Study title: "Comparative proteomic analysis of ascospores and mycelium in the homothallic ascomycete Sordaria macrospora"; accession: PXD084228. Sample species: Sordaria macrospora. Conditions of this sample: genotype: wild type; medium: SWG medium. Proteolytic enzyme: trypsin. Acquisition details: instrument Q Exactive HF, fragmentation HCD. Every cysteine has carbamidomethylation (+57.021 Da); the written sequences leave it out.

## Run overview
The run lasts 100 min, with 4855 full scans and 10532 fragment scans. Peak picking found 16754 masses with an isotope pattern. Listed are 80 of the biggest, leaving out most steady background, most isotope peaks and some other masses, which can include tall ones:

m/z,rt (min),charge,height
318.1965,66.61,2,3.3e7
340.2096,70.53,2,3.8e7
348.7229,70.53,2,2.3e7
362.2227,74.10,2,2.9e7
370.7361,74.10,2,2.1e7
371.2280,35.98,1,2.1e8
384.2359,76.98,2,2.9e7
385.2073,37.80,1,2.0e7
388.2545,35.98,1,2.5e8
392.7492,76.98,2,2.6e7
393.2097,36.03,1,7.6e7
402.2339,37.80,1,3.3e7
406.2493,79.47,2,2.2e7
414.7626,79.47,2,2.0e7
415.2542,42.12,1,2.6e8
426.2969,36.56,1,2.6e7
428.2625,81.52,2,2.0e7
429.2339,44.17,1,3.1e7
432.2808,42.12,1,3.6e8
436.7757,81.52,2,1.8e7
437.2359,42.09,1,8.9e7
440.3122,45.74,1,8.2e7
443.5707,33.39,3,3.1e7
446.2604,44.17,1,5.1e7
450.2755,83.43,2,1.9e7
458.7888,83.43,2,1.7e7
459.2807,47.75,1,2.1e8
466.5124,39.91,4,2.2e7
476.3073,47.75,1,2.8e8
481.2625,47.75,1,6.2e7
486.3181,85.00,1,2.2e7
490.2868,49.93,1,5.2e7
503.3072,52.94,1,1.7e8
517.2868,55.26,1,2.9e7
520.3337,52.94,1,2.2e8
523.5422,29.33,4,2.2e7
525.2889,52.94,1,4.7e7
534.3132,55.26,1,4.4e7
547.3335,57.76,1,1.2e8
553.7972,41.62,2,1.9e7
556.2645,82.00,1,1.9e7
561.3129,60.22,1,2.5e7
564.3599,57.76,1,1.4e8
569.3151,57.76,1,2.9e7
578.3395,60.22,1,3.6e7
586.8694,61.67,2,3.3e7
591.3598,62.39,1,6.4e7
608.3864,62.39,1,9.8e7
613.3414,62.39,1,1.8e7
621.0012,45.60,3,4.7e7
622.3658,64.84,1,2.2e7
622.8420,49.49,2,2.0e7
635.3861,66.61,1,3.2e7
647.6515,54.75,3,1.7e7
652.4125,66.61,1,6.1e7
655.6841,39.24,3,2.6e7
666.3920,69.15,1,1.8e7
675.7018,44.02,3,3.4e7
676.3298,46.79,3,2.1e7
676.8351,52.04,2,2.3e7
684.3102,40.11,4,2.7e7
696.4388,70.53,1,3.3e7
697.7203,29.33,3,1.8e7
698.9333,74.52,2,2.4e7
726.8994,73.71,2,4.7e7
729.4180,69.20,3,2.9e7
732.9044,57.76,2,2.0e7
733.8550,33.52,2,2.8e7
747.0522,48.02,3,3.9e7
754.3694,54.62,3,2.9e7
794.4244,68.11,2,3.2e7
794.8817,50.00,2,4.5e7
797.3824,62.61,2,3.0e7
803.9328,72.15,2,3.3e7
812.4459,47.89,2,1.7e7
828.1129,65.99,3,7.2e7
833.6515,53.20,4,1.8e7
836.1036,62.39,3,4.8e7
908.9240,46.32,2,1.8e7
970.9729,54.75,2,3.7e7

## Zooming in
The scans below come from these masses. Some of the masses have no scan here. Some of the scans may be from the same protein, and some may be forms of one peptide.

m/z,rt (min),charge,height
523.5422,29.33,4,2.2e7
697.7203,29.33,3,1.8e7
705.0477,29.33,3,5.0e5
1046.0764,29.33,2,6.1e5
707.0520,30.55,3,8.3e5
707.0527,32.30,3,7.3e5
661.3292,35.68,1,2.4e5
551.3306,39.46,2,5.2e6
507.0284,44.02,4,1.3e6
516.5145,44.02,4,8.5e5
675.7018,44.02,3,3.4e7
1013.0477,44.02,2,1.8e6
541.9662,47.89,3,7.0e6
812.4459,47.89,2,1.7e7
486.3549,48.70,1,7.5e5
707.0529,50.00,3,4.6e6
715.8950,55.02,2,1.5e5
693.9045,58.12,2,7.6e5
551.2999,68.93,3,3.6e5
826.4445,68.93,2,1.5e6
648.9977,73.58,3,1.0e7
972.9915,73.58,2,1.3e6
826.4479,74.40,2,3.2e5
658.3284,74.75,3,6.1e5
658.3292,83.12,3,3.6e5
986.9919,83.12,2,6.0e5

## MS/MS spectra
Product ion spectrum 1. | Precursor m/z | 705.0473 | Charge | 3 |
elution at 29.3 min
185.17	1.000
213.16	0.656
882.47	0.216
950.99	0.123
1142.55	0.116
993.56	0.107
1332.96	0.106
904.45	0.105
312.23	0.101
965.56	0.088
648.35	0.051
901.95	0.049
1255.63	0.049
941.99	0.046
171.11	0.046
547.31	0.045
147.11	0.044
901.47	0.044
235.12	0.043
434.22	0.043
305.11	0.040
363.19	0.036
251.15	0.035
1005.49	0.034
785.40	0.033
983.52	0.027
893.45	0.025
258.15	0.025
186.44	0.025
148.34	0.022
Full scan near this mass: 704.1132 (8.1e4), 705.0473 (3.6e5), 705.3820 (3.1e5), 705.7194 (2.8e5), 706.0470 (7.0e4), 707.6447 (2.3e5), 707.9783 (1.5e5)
Marked peaks: none made
Putative peptide: no reliable match

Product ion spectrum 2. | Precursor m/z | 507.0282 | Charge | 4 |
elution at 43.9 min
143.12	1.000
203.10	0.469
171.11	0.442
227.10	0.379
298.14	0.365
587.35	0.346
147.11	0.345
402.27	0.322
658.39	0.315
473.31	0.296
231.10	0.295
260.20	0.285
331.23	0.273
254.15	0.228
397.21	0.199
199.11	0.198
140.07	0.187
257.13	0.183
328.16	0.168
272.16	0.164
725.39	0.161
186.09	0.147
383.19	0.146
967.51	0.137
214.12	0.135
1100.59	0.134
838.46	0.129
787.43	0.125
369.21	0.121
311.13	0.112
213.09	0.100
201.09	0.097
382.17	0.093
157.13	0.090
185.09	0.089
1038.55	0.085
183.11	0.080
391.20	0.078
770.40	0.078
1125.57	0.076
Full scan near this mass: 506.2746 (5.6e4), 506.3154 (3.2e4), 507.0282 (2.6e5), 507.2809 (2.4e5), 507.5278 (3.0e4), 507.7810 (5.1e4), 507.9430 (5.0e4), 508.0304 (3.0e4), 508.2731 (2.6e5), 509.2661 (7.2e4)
Marked peaks: 147.11 = y1, 260.20 = y2, 331.23 = y3, 402.27 = y4, 473.31 = y5, 587.35 = y6, 658.39 = y7, 787.43 = y8, 1100.59 = y11, 171.11 = b2, 272.16 = b3, 1125.57 = b11, 770.40 = y8-NH3, 254.15 = b3-H2O, 383.19 = b4-H2O, 143.12 = a2, 186.09 = int(AN), 199.11 = int(EP-CO), 201.09 = int(EA), 203.10 = int(TE-CO), 213.09 = int(TE-H2O), 214.12 = int(AAA), 227.10 = int(EP), 231.10 = int(TE), 257.13 = int(ANA), 298.14 = int(PEA), 328.16 = int(ANAA), 397.21 = int(PEAV)
Putative peptide: AVTEPEAVKAELEANAAAIK
Confidence: secure
From: 5-methyltetrahydropteroyltriglutamate--homocysteine S-methyltransferase (SMACR_05345, A0A8S8ZWH3)

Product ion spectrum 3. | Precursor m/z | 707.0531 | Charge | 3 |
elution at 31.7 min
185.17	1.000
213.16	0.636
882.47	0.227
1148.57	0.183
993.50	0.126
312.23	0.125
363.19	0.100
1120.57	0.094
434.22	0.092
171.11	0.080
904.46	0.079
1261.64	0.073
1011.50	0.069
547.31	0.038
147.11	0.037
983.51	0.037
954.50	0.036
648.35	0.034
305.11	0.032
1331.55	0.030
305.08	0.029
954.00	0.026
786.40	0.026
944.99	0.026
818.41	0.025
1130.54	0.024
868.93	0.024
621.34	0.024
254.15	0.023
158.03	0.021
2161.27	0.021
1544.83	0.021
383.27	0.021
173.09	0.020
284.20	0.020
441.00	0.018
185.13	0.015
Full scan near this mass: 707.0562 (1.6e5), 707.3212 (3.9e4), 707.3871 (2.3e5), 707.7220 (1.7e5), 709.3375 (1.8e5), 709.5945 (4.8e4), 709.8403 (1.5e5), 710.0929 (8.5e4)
Marked peaks: 147.11 = y1, 363.19 = y3, 434.22 = y4, 547.31 = y5, 648.35 = y6, 882.47 = y8, 1011.50 = y9, 1148.57 = y10, 1261.64 = y11, 818.41 = y15²⁺, 868.93 = y16²⁺, 904.46 = y17²⁺, 954.00 = y18²⁺, 213.16 = b2, 312.23 = b3, 383.27 = b4, 173.09 = y3-H2O²⁺, 993.50 = y9-H2O, 1130.54 = y10-H2O, 944.99 = y18-H2O²⁺, 185.17 = a2, 171.11 = int(VA), 185.13 = int(LA), 284.20 = int(IVA)
Putative peptide: VIVATSSSLLHT[Formyl]PHTLASEK
Confidence: favoured
From: 5-methyltetrahydropteroyltriglutamate--homocysteine S-methyltransferase (SMACR_05345, A0A8S8ZWH3), if the peptide is right

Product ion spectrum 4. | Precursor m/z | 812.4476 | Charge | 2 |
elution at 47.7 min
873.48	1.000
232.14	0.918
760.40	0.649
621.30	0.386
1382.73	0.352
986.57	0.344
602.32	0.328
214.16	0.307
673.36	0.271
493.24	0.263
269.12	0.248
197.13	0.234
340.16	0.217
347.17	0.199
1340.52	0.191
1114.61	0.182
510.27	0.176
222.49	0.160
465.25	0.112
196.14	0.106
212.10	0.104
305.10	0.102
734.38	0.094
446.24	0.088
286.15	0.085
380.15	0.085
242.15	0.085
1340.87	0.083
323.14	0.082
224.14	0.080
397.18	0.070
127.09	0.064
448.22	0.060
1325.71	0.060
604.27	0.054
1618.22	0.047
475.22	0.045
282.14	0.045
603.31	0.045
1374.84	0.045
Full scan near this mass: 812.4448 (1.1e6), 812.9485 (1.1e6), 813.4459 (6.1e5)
Marked peaks: 232.14 = y2, 347.17 = y3, 446.24 = y4, 602.32 = y6, 673.36 = y7, 760.40 = y8, 873.48 = y9, 986.57 = y10, 1114.61 = y11, 1325.71 = y13, 1382.73 = y14, 242.15 = b2, 510.27 = b5, 224.14 = b2-H2O, 282.14 = b3-NH3, 493.24 = b5-NH3, 621.30 = b6-NH3, 734.38 = b7-NH3, 214.16 = a2, 212.10 = int(PN), 269.12 = int(GPN), 340.16 = int(PNQ), 397.18 = int(GPNQ)
Putative peptide: QLGPNQILSAGVVDGR
Confidence: secure
From: 5-methyltetrahydropteroyltriglutamate--homocysteine S-methyltransferase (SMACR_05345, A0A8S8ZWH3)

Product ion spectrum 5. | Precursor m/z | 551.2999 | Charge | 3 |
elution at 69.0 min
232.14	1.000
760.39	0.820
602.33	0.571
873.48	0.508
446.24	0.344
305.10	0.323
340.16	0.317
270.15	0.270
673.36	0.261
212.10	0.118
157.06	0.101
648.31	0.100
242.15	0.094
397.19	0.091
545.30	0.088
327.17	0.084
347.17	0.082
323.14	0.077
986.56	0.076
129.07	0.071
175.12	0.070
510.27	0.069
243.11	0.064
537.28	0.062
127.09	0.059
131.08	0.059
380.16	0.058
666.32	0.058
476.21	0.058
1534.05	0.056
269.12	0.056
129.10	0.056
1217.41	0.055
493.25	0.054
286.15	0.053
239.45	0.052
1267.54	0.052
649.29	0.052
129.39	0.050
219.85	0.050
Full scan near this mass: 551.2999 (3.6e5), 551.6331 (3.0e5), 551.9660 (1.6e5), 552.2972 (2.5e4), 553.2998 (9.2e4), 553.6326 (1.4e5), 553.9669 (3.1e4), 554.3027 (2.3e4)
Against scan 4, this peptide measures about 28.00 Da heavier. Recurring here: that scan's y2, y3, y4, y6, y7, y8, y9 and y10. Shifted by that mass: scan 4's b2 to 270.15.
Marked peaks: 175.12 = y1, 232.14 = y2, 347.17 = y3, 446.24 = y4, 545.30 = y5, 602.33 = y6, 673.36 = y7, 760.39 = y8, 873.48 = y9, 986.56 = y10, 157.06 = b1, 270.15 = b2, 327.17 = b3, 666.32 = b6, 648.31 = b6-H2O, 649.29 = b6-NH3, 129.07 = a1, 242.15 = a2, 212.10 = int(PN), 243.11 = int(NQ), 269.12 = int(GPN), 340.16 = int(PNQ), 397.19 = int(GPNQ)
Putative peptide: [Formyl]-QLGPNQILSAGVVDGR
Confidence: probable
From: 5-methyltetrahydropteroyltriglutamate--homocysteine S-methyltransferase (SMACR_05345, A0A8S8ZWH3)

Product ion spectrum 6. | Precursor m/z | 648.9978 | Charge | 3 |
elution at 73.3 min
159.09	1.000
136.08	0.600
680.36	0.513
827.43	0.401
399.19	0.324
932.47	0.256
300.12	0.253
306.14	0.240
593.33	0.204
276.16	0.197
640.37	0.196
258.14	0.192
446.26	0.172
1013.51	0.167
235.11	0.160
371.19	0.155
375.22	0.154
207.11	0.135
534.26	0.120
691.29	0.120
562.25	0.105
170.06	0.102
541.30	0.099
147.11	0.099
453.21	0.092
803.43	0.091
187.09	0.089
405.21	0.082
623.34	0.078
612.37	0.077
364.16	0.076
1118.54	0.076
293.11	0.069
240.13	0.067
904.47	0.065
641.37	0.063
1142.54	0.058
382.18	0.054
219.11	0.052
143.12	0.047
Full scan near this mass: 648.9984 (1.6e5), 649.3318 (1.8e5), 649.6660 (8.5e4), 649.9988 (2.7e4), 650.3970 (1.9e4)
Marked peaks: 147.11 = y1, 276.16 = y2, 375.22 = y3, 446.26 = y4, 593.33 = y5, 680.36 = y6, 827.43 = y7, 1013.51 = y8, 1142.54 = y9, 541.30 = b5, 640.37 = b6, 803.43 = b7, 932.47 = b8, 1118.54 = b9, 258.14 = y2-H2O, 405.21 = y7-H2O²⁺, 623.34 = b6-NH3, 612.37 = a6, 207.11 = int(FS-CO), 219.11 = int(FA), 235.11 = int(FS), 293.11 = int(YE), 300.12 = int(PSD), 306.14 = int(SFA), 364.16 = int(FSF-H2O), 382.18 = int(FSF), 399.19 = int(PSDV), 453.21 = int(FSFA), 562.25 = int(PSDVY), 691.29 = int(PSDVYE), 136.08 = Imm-Y, 159.09 = Imm-W
Putative peptide: KLPSDVYEWFSFAVEK
Confidence: secure
From: 5-methyltetrahydropteroyltriglutamate--homocysteine S-methyltransferase (SMACR_05345, A0A8S8ZWH3)

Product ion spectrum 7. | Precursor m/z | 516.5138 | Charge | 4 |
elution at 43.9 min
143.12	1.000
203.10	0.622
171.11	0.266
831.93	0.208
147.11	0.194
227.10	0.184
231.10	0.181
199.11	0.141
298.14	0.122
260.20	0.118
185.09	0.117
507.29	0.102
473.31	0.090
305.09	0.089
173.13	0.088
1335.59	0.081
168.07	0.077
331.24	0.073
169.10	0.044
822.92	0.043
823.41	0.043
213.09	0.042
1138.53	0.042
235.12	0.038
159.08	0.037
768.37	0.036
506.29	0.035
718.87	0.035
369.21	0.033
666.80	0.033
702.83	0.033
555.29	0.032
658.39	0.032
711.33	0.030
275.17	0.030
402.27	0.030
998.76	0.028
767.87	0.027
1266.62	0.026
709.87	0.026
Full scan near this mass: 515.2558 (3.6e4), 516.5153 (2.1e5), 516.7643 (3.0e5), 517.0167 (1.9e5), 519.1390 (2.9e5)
Compared with scan 2, this peptide measures about 37.94 Da heavier. Shared peaks include scan 2's b2, y1, y2, y3, y4, y5 and y7. Shifted by that mass: scan 2's y11 to 1138.53.
Marked peaks: 147.11 = y1, 260.20 = y2, 331.24 = y3, 402.27 = y4, 473.31 = y5, 658.39 = y7, 1138.53 = y11, 831.93 = y16²⁺, 171.11 = b2, 709.87 = y14-H2O²⁺, 822.92 = y16-H2O²⁺, 823.41 = y16-NH3²⁺, 143.12 = a2, 199.11 = int(EP-CO), 203.10 = int(TE-CO), 213.09 = int(TE-H2O), 227.10 = int(EP), 231.10 = int(TE), 298.14 = int(PEA)
Putative peptide: AVTEPEAVKAELEANAAAIK with a calcium ion in place of two protons (+37.947 Da); the site is not settled
Confidence: probable
From: 5-methyltetrahydropteroyltriglutamate--homocysteine S-methyltransferase (SMACR_05345, A0A8S8ZWH3)

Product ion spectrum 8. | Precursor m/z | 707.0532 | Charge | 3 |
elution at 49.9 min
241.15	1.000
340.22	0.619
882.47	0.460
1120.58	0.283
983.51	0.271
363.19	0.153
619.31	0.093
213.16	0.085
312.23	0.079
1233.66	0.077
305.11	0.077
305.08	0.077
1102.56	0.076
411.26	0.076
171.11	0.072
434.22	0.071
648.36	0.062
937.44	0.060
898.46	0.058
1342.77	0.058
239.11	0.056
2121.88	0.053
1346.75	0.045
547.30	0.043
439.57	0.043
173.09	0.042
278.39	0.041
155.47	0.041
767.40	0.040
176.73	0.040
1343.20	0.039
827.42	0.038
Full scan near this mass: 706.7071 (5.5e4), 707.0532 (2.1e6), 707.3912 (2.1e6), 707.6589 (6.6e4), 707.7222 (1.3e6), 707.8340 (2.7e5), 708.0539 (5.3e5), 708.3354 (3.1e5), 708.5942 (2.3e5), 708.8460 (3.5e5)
Marked peaks: 363.19 = y3, 434.22 = y4, 648.36 = y6, 882.47 = y8, 983.51 = y9, 1120.58 = y10, 1233.66 = y11, 1346.75 = y12, 241.15 = b2, 340.22 = b3, 411.26 = b4, 173.09 = y3-H2O²⁺, 767.40 = y7-H2O, 1102.56 = y10-H2O, 213.16 = a2, 312.23 = a3, 171.11 = int(VA), 239.11 = int(HT)
Putative peptide: [Formyl]-VIVATSSSLLHTPHTLASEK
Confidence: probable
From: 5-methyltetrahydropteroyltriglutamate--homocysteine S-methyltransferase (SMACR_05345, A0A8S8ZWH3)

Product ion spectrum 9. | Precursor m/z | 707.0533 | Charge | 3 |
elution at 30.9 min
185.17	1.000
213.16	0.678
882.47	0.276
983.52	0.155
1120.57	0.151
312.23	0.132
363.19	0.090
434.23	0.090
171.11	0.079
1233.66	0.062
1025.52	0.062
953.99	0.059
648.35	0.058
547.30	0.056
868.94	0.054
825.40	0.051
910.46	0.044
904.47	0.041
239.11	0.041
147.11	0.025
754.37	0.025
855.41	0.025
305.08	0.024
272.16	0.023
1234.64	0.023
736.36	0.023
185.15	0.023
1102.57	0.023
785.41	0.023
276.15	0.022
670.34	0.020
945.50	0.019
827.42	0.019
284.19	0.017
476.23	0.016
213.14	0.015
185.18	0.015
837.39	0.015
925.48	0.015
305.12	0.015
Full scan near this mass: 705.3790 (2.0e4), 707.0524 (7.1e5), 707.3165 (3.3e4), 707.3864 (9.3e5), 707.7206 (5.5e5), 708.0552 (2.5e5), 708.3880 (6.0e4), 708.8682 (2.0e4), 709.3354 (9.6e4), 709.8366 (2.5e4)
Marked peaks: 147.11 = y1, 276.15 = y2, 363.19 = y3, 434.23 = y4, 547.30 = y5, 648.35 = y6, 785.41 = y7, 882.47 = y8, 983.52 = y9, 1120.57 = y10, 1233.66 = y11, 868.94 = y16²⁺, 904.47 = y17²⁺, 953.99 = y18²⁺, 213.16 = b2, 312.23 = b3, 1102.57 = y10-H2O, 945.50 = y18-NH3²⁺, 185.17 = a2, 171.11 = int(VA), 239.11 = int(HT), 272.16 = int(VAT), 284.19 = int(IVA)
Putative peptide: VIVATS[Formyl]SSLLHTPHTLASEK
Confidence: outside chance
Also possible: VIVATSS[Formyl]SLLHTPHTLASEK (outside chance); VIVATSSS[Formyl]LLHTPHTLASEK (outside chance); VIVAT[Formyl]SSSLLHTPHTLASEK (outside chance)
The doubt is over which residue is modified.
From: 5-methyltetrahydropteroyltriglutamate--homocysteine S-methyltransferase (SMACR_05345, A0A8S8ZWH3)

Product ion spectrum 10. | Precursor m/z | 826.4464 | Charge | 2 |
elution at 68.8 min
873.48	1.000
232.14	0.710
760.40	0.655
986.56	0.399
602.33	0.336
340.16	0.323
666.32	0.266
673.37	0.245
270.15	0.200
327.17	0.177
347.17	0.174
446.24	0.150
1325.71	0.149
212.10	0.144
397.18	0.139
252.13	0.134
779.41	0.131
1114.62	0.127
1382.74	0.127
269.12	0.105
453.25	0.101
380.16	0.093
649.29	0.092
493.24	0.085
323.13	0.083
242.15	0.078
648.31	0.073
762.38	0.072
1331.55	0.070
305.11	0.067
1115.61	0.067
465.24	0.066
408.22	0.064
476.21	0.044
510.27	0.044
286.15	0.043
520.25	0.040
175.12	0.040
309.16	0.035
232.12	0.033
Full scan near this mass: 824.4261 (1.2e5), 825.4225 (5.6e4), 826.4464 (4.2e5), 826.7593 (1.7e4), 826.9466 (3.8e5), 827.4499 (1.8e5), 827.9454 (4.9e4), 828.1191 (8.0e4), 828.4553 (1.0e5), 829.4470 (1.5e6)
The same neutral mass as scan 5, in a different charge state and at about the same time. The peaks in common include that scan's y2, y3, y4, y6, y7, y8, y9 and y10.
Marked peaks: 175.12 = y1, 232.14 = y2, 347.17 = y3, 446.24 = y4, 602.33 = y6, 673.37 = y7, 760.40 = y8, 873.48 = y9, 986.56 = y10, 1114.62 = y11, 1325.71 = y13, 1382.74 = y14, 270.15 = b2, 327.17 = b3, 666.32 = b6, 779.41 = b7, 252.13 = b2-H2O, 309.16 = b3-H2O, 520.25 = b5-H2O, 648.31 = b6-H2O, 649.29 = b6-NH3, 762.38 = b7-NH3, 242.15 = a2, 212.10 = int(PN), 269.12 = int(GPN), 340.16 = int(PNQ), 397.18 = int(GPNQ), 453.25 = int(PNQI)
Putative peptide: [Formyl]-QLGPNQILSAGVVDGR
Confidence: favoured
From: 5-methyltetrahydropteroyltriglutamate--homocysteine S-methyltransferase (SMACR_05345, A0A8S8ZWH3), if the peptide is right

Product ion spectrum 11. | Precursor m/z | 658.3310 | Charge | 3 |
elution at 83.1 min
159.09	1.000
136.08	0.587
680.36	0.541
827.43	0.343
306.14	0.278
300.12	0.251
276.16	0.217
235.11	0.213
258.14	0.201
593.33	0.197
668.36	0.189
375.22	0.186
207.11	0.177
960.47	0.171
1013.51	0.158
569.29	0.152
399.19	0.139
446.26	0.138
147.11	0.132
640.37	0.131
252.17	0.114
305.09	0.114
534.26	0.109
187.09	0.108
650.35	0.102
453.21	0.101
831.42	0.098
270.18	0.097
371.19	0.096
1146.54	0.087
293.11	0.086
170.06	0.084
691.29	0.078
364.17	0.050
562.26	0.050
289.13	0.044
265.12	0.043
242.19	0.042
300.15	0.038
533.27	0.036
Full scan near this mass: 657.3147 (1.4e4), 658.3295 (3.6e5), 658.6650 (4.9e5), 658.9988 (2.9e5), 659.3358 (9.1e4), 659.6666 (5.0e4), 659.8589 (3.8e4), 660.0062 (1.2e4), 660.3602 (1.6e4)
Relative to scan 6, this peptide measures about 28.00 Da heavier. The peaks in common include that scan's y1, y2, y3, y4, y5, y6, y7 and y8. Moved by the same mass: scan 6's b5 to 569.29, b6 to 668.36, b7 to 831.42, b8 to 960.47, b9 to 1146.54.
Marked peaks: 147.11 = y1, 276.16 = y2, 375.22 = y3, 446.26 = y4, 593.33 = y5, 680.36 = y6, 827.43 = y7, 1013.51 = y8, 270.18 = b2, 569.29 = b5, 668.36 = b6, 831.42 = b7, 960.47 = b8, 1146.54 = b9, 258.14 = y2-H2O, 252.17 = b2-H2O, 650.35 = b6-H2O, 242.19 = a2, 640.37 = a6, 207.11 = int(FS-CO), 235.11 = int(FS), 265.12 = int(YE-CO), 293.11 = int(YE), 300.12 = int(PSD), 300.15 = int(AVE), 306.14 = int(SFA), 399.19 = int(PSDV), 453.21 = int(FSFA), 691.29 = int(PSDVYE), 136.08 = Imm-Y, 159.09 = Imm-W
Putative peptide: [Formyl]-KLPSDVYEWFSFAVEK
Confidence: probable
From: 5-methyltetrahydropteroyltriglutamate--homocysteine S-methyltransferase (SMACR_05345, A0A8S8ZWH3)

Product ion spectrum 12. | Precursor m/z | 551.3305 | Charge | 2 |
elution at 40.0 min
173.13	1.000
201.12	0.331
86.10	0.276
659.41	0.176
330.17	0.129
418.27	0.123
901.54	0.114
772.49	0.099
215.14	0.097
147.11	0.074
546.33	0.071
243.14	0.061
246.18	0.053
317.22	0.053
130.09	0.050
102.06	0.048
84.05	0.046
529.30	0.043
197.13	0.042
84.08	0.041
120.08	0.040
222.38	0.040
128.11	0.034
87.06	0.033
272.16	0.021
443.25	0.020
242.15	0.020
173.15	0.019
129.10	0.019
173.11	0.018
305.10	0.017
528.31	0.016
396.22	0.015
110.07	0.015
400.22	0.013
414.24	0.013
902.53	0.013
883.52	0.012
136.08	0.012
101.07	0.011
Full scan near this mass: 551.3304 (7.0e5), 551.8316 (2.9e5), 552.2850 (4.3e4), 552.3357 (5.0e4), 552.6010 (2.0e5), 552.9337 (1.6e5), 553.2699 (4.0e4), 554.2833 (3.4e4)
Marked peaks: 147.11 = y1, 246.18 = y2, 317.22 = y3, 418.27 = y4, 546.33 = y5, 659.41 = y6, 772.49 = y7, 901.54 = y8, 201.12 = b2, 330.17 = b3, 443.25 = b4, 129.10 = y1-H2O, 130.09 = y1-NH3, 528.31 = y5-H2O, 529.30 = y5-NH3, 883.52 = y8-H2O, 173.13 = a2, 215.14 = int(LE-CO), 242.15 = int(LQ), 243.14 = int(LE), 272.16 = int(TAV), 400.22 = int(QTAV), 414.24 = int(LQTA), 84.05 = Imm-E-H2O, 84.08 = Imm-K-NH3, 86.10 = Imm-L/I, 101.07 = Imm-Q, 102.06 = Imm-E
Putative peptide: SLEILQTAVK
Confidence: secure
From: 5-methyltetrahydropteroyltriglutamate--homocysteine S-methyltransferase (SMACR_05345, A0A8S8ZWH3)

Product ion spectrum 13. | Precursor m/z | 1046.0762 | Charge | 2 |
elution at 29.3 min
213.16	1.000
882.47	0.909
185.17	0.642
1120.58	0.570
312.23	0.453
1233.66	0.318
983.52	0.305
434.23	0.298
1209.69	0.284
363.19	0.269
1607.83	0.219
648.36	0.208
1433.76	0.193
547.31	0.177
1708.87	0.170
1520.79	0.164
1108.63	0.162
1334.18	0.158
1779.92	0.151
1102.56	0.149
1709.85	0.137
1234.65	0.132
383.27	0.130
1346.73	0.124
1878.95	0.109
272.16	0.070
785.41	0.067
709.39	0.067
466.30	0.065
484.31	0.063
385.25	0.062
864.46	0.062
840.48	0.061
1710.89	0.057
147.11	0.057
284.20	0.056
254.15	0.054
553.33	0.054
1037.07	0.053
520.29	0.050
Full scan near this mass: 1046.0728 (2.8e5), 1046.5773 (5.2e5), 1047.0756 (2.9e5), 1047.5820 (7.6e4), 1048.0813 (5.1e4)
Against scan 8, this peptide measures about 28.00 Da lighter. Recurring here: scan 8's y3, y4, y6, y8, y9, y10, y11 and y12. Moved by the same mass: that scan's b2 to 213.16, b3 to 312.23, b4 to 383.27.
Marked peaks: 147.11 = y1, 363.19 = y3, 434.23 = y4, 547.31 = y5, 648.36 = y6, 785.41 = y7, 882.47 = y8, 983.52 = y9, 1120.58 = y10, 1233.66 = y11, 1346.73 = y12, 1433.76 = y13, 1520.79 = y14, 1607.83 = y15, 1708.87 = y16, 1779.92 = y17, 213.16 = b2, 312.23 = b3, 383.27 = b4, 484.31 = b5, 1108.63 = b11, 1209.69 = b12, 864.46 = y8-H2O, 1102.56 = y10-H2O, 466.30 = b5-H2O, 553.33 = b6-H2O, 840.48 = b9-H2O, 185.17 = a2, 1037.07 = p-H2O²⁺, 254.15 = int(VAT-H2O), 272.16 = int(VAT), 284.20 = int(IVA), 385.25 = int(IVAT), 520.29 = int(PHTLA)
Putative peptide: VIVATSSSLLHTPHTLASEK
Confidence: secure
From: 5-methyltetrahydropteroyltriglutamate--homocysteine S-methyltransferase (SMACR_05345, A0A8S8ZWH3)

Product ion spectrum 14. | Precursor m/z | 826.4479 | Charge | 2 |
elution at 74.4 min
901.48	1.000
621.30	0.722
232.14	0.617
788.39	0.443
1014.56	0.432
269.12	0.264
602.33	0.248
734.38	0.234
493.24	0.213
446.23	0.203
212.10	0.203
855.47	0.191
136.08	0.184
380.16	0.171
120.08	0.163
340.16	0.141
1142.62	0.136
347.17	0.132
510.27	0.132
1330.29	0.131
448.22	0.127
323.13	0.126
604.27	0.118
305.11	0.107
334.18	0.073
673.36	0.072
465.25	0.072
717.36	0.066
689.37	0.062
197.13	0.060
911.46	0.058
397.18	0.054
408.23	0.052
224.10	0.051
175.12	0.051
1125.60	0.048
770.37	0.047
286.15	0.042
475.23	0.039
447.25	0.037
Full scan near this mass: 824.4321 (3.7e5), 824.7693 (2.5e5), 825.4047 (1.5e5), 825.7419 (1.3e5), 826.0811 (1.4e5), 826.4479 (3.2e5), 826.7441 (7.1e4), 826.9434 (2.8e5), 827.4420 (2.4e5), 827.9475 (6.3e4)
The same neutral mass as scan 5, at another charge, but 5 min later. A modification may sit on another residue here, which would move the fragments between the two sites. Recurring here: that scan's y1, y2, y3, y4, y6 and y7.
Marked peaks: 175.12 = y1, 232.14 = y2, 347.17 = y3, 446.23 = y4, 602.33 = y6, 673.36 = y7, 788.39 = y8, 901.48 = y9, 1014.56 = y10, 1142.62 = y11, 510.27 = b5, 770.37 = y8-H2O, 1125.60 = y11-NH3, 493.24 = b5-NH3, 621.30 = b6-NH3, 734.38 = b7-NH3, 212.10 = int(PN), 269.12 = int(GPN), 340.16 = int(PNQ), 397.18 = int(GPNQ)
Putative peptide: QLGPNQILS[Formyl]AGVVDGR
Confidence: probable
From: 5-methyltetrahydropteroyltriglutamate--homocysteine S-methyltransferase (SMACR_05345, A0A8S8ZWH3)

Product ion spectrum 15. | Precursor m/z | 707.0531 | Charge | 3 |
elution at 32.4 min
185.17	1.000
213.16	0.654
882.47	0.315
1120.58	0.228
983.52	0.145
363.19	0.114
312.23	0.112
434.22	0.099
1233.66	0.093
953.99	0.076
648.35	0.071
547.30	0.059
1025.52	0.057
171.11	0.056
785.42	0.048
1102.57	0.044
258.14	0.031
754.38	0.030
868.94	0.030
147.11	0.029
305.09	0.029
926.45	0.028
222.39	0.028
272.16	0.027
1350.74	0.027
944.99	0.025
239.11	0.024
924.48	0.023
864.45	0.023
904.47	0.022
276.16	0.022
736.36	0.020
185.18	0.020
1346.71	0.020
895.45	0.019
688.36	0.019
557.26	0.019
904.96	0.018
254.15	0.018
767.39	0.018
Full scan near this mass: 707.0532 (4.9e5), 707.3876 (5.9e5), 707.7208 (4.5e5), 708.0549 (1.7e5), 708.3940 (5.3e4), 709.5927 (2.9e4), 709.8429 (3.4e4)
Marked peaks: 147.11 = y1, 276.16 = y2, 363.19 = y3, 434.22 = y4, 547.30 = y5, 648.35 = y6, 785.42 = y7, 882.47 = y8, 983.52 = y9, 1120.58 = y10, 1233.66 = y11, 868.94 = y16²⁺, 904.47 = y17²⁺, 953.99 = y18²⁺, 213.16 = b2, 312.23 = b3, 258.14 = y2-H2O, 767.39 = y7-H2O, 864.45 = y8-H2O, 1102.57 = y10-H2O, 895.45 = y17-H2O²⁺, 944.99 = y18-H2O²⁺, 185.17 = a2, 171.11 = int(VA), 239.11 = int(HT), 254.15 = int(VAT-H2O), 272.16 = int(VAT)
Putative peptide: VIVATS[Formyl]SSLLHTPHTLASEK
Confidence: outside chance
Also possible: VIVATSS[Formyl]SLLHTPHTLASEK (outside chance); VIVATSSS[Formyl]LLHTPHTLASEK (outside chance); VIVAT[Formyl]SSSLLHTPHTLASEK (outside chance)
The doubt is over which residue is modified.
From: 5-methyltetrahydropteroyltriglutamate--homocysteine S-methyltransferase (SMACR_05345, A0A8S8ZWH3)

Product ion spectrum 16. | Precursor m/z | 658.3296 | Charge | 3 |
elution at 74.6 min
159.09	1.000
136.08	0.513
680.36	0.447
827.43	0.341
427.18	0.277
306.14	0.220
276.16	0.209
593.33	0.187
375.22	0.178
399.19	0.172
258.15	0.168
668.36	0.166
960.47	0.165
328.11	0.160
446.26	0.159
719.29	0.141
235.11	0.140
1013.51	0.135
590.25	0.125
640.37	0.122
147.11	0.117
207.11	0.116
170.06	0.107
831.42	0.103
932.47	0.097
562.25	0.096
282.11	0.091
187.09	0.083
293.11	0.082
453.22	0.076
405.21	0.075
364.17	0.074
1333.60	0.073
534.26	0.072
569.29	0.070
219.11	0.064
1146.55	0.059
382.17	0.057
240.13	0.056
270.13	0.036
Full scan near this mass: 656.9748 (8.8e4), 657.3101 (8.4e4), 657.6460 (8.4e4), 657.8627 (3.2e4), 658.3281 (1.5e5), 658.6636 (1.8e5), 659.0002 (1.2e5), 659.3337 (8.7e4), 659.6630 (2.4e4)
The same precursor as scan 11, but 9 min earlier. Recurring here: scan 11's y1, y2, y3, y4, y5, y6, y7 and y8.
Marked peaks: 147.11 = y1, 276.16 = y2, 375.22 = y3, 446.26 = y4, 593.33 = y5, 680.36 = y6, 827.43 = y7, 1013.51 = y8, 569.29 = b5, 668.36 = b6, 831.42 = b7, 960.47 = b8, 1146.55 = b9, 258.15 = y2-H2O, 405.21 = y7-H2O²⁺, 640.37 = a6, 932.47 = a8, 207.11 = int(FS-CO), 219.11 = int(FA), 235.11 = int(FS), 293.11 = int(YE), 306.14 = int(SFA), 364.17 = int(FSF-H2O), 382.17 = int(FSF), 399.19 = int(PSDV), 453.22 = int(FSFA), 562.25 = int(PSDVY), 136.08 = Imm-Y, 159.09 = Imm-W
Putative peptide: [Formyl]-KLPSDVYEWFSFAVEK
Confidence: favoured
Also possible: KLPS[Formyl]DVYEWFSFAVEK (outside chance)
The doubt is over which residue is modified.
From: 5-methyltetrahydropteroyltriglutamate--homocysteine S-methyltransferase (SMACR_05345, A0A8S8ZWH3)

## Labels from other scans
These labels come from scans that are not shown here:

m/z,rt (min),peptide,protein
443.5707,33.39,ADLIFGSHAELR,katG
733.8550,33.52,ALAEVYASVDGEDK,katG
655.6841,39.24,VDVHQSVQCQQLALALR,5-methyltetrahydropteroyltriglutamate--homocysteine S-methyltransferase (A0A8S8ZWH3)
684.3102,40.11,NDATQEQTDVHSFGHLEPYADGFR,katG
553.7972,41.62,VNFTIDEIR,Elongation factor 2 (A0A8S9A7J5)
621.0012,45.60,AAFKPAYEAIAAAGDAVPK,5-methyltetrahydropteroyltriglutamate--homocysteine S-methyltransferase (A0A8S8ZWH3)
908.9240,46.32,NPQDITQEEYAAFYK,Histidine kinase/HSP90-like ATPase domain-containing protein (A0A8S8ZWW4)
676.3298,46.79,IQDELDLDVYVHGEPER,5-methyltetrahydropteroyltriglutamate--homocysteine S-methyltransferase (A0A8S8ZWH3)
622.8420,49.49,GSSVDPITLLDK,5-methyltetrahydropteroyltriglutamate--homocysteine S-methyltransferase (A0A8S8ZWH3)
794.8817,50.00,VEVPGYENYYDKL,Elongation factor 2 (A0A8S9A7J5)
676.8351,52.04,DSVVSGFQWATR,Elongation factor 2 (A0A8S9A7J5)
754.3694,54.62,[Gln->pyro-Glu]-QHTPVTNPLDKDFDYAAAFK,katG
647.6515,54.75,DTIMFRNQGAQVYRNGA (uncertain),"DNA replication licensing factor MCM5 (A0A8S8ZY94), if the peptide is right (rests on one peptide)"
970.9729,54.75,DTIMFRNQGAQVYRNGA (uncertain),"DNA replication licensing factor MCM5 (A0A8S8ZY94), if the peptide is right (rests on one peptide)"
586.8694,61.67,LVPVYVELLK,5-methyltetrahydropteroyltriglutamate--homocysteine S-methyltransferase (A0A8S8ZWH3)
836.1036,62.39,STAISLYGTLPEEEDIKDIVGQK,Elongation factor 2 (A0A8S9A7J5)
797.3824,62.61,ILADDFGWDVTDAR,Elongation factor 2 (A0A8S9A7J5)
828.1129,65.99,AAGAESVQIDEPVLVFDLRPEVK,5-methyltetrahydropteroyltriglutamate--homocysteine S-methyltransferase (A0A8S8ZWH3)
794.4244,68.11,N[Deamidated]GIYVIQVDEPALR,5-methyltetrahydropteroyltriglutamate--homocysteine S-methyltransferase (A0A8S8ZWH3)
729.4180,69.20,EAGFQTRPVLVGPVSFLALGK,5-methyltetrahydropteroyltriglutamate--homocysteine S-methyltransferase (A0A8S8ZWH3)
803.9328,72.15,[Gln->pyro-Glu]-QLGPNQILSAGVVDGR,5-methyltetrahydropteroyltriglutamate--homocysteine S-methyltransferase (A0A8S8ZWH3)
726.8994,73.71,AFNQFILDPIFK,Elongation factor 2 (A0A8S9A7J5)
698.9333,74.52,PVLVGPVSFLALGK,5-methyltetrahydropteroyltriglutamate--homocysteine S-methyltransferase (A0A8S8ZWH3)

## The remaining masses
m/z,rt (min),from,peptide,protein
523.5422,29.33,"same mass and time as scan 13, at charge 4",VIVATSSSLLHTPHTLASEK,5-methyltetrahydropteroyltriglutamate--homocysteine S-methyltransferase (A0A8S8ZWH3)
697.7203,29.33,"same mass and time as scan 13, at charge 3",VIVATSSSLLHTPHTLASEK,5-methyltetrahydropteroyltriglutamate--homocysteine S-methyltransferase (A0A8S8ZWH3)
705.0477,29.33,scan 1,unknown,-
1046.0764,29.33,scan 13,VIVATSSSLLHTPHTLASEK,5-methyltetrahydropteroyltriglutamate--homocysteine S-methyltransferase (A0A8S8ZWH3)
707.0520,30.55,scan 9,VIVATS[Formyl]SSLLHTPHTLASEK (site uncertain),5-methyltetrahydropteroyltriglutamate--homocysteine S-methyltransferase (A0A8S8ZWH3)
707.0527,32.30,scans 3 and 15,VIVATSSSLLHT[Formyl]PHTLASEK (uncertain),"5-methyltetrahydropteroyltriglutamate--homocysteine S-methyltransferase (A0A8S8ZWH3), if the peptide is right"
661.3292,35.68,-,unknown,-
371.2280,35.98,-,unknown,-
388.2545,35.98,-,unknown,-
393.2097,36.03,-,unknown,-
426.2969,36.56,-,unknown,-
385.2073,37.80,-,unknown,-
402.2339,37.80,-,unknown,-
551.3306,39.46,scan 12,SLEILQTAVK,5-methyltetrahydropteroyltriglutamate--homocysteine S-methyltransferase (A0A8S8ZWH3)
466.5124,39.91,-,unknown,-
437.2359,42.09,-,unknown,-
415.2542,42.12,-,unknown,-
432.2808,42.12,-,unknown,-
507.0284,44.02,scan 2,AVTEPEAVKAELEANAAAIK,5-methyltetrahydropteroyltriglutamate--homocysteine S-methyltransferase (A0A8S8ZWH3)
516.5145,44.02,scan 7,AVTEPEAVKAELEANAAAIK with a calcium ion in place of two protons (+37.947 Da); the site is not settled,5-methyltetrahydropteroyltriglutamate--homocysteine S-methyltransferase (A0A8S8ZWH3)
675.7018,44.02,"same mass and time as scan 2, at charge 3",AVTEPEAVKAELEANAAAIK,5-methyltetrahydropteroyltriglutamate--homocysteine S-methyltransferase (A0A8S8ZWH3)
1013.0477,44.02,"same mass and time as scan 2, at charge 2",AVTEPEAVKAELEANAAAIK,5-methyltetrahydropteroyltriglutamate--homocysteine S-methyltransferase (A0A8S8ZWH3)
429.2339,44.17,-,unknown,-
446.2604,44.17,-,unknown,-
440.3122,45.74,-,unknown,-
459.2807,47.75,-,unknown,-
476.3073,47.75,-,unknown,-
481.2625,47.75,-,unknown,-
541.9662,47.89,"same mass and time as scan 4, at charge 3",QLGPNQILSAGVVDGR,5-methyltetrahydropteroyltriglutamate--homocysteine S-methyltransferase (A0A8S8ZWH3)
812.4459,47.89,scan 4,QLGPNQILSAGVVDGR,5-methyltetrahydropteroyltriglutamate--homocysteine S-methyltransferase (A0A8S8ZWH3)
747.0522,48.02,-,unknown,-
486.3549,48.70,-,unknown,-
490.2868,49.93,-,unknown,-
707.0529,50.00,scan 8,[Formyl]-VIVATSSSLLHTPHTLASEK,5-methyltetrahydropteroyltriglutamate--homocysteine S-methyltransferase (A0A8S8ZWH3)
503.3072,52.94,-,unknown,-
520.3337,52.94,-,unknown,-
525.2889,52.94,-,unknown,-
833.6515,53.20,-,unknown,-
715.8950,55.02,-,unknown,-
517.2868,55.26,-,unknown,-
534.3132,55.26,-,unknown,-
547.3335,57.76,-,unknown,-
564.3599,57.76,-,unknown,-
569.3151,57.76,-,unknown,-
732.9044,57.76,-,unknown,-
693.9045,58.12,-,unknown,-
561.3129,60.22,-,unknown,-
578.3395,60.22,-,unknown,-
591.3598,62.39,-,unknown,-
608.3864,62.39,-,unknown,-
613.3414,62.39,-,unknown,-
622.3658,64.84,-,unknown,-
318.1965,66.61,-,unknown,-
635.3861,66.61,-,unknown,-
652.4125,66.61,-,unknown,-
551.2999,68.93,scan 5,[Formyl]-QLGPNQILSAGVVDGR,5-methyltetrahydropteroyltriglutamate--homocysteine S-methyltransferase (A0A8S8ZWH3)
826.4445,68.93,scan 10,[Formyl]-QLGPNQILSAGVVDGR (uncertain),"5-methyltetrahydropteroyltriglutamate--homocysteine S-methyltransferase (A0A8S8ZWH3), if the peptide is right"
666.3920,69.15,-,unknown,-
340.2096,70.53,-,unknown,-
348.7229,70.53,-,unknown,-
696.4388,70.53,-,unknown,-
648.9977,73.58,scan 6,KLPSDVYEWFSFAVEK,5-methyltetrahydropteroyltriglutamate--homocysteine S-methyltransferase (A0A8S8ZWH3)
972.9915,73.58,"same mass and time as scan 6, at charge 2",KLPSDVYEWFSFAVEK,5-methyltetrahydropteroyltriglutamate--homocysteine S-methyltransferase (A0A8S8ZWH3)
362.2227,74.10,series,"likely an ethoxylated polymer, one of a series with steps of C2H4O",-
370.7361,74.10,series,"likely an ethoxylated polymer, one of a series with steps of C2H4O",-
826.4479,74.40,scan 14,QLGPNQILS[Formyl]AGVVDGR,5-methyltetrahydropteroyltriglutamate--homocysteine S-methyltransferase (A0A8S8ZWH3)
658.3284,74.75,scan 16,[Formyl]-KLPSDVYEWFSFAVEK (site uncertain),5-methyltetrahydropteroyltriglutamate--homocysteine S-methyltransferase (A0A8S8ZWH3)
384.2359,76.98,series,"likely an ethoxylated polymer, one of a series with steps of C2H4O",-
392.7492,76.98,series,"likely an ethoxylated polymer, one of a series with steps of C2H4O",-
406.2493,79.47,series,"likely an ethoxylated polymer, one of a series with steps of C2H4O",-
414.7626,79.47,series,"likely an ethoxylated polymer, one of a series with steps of C2H4O",-
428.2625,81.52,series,"likely an ethoxylated polymer, one of a series with steps of C2H4O",-
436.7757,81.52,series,"likely an ethoxylated polymer, one of a series with steps of C2H4O",-
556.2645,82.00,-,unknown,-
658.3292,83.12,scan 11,[Formyl]-KLPSDVYEWFSFAVEK,5-methyltetrahydropteroyltriglutamate--homocysteine S-methyltransferase (A0A8S8ZWH3)
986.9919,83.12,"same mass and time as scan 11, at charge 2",[Formyl]-KLPSDVYEWFSFAVEK,5-methyltetrahydropteroyltriglutamate--homocysteine S-methyltransferase (A0A8S8ZWH3)
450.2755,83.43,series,"likely an ethoxylated polymer, one of a series with steps of C2H4O",-
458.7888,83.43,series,"likely an ethoxylated polymer, one of a series with steps of C2H4O",-
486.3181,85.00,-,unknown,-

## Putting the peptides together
- Scans 2, 4, 5, 6, 7, 8, 9, 11, 12, 13, 14, 15 and 16: 5 peptides of 5-methyltetrahydropteroyltriglutamate--homocysteine S-methyltransferase (SMACR_05345, A0A8S8ZWH3). These scans cover residues 284-299, 309-318, 325-360 and 370-389 of its 769 residues. Scans 3 and 10 may belong here too.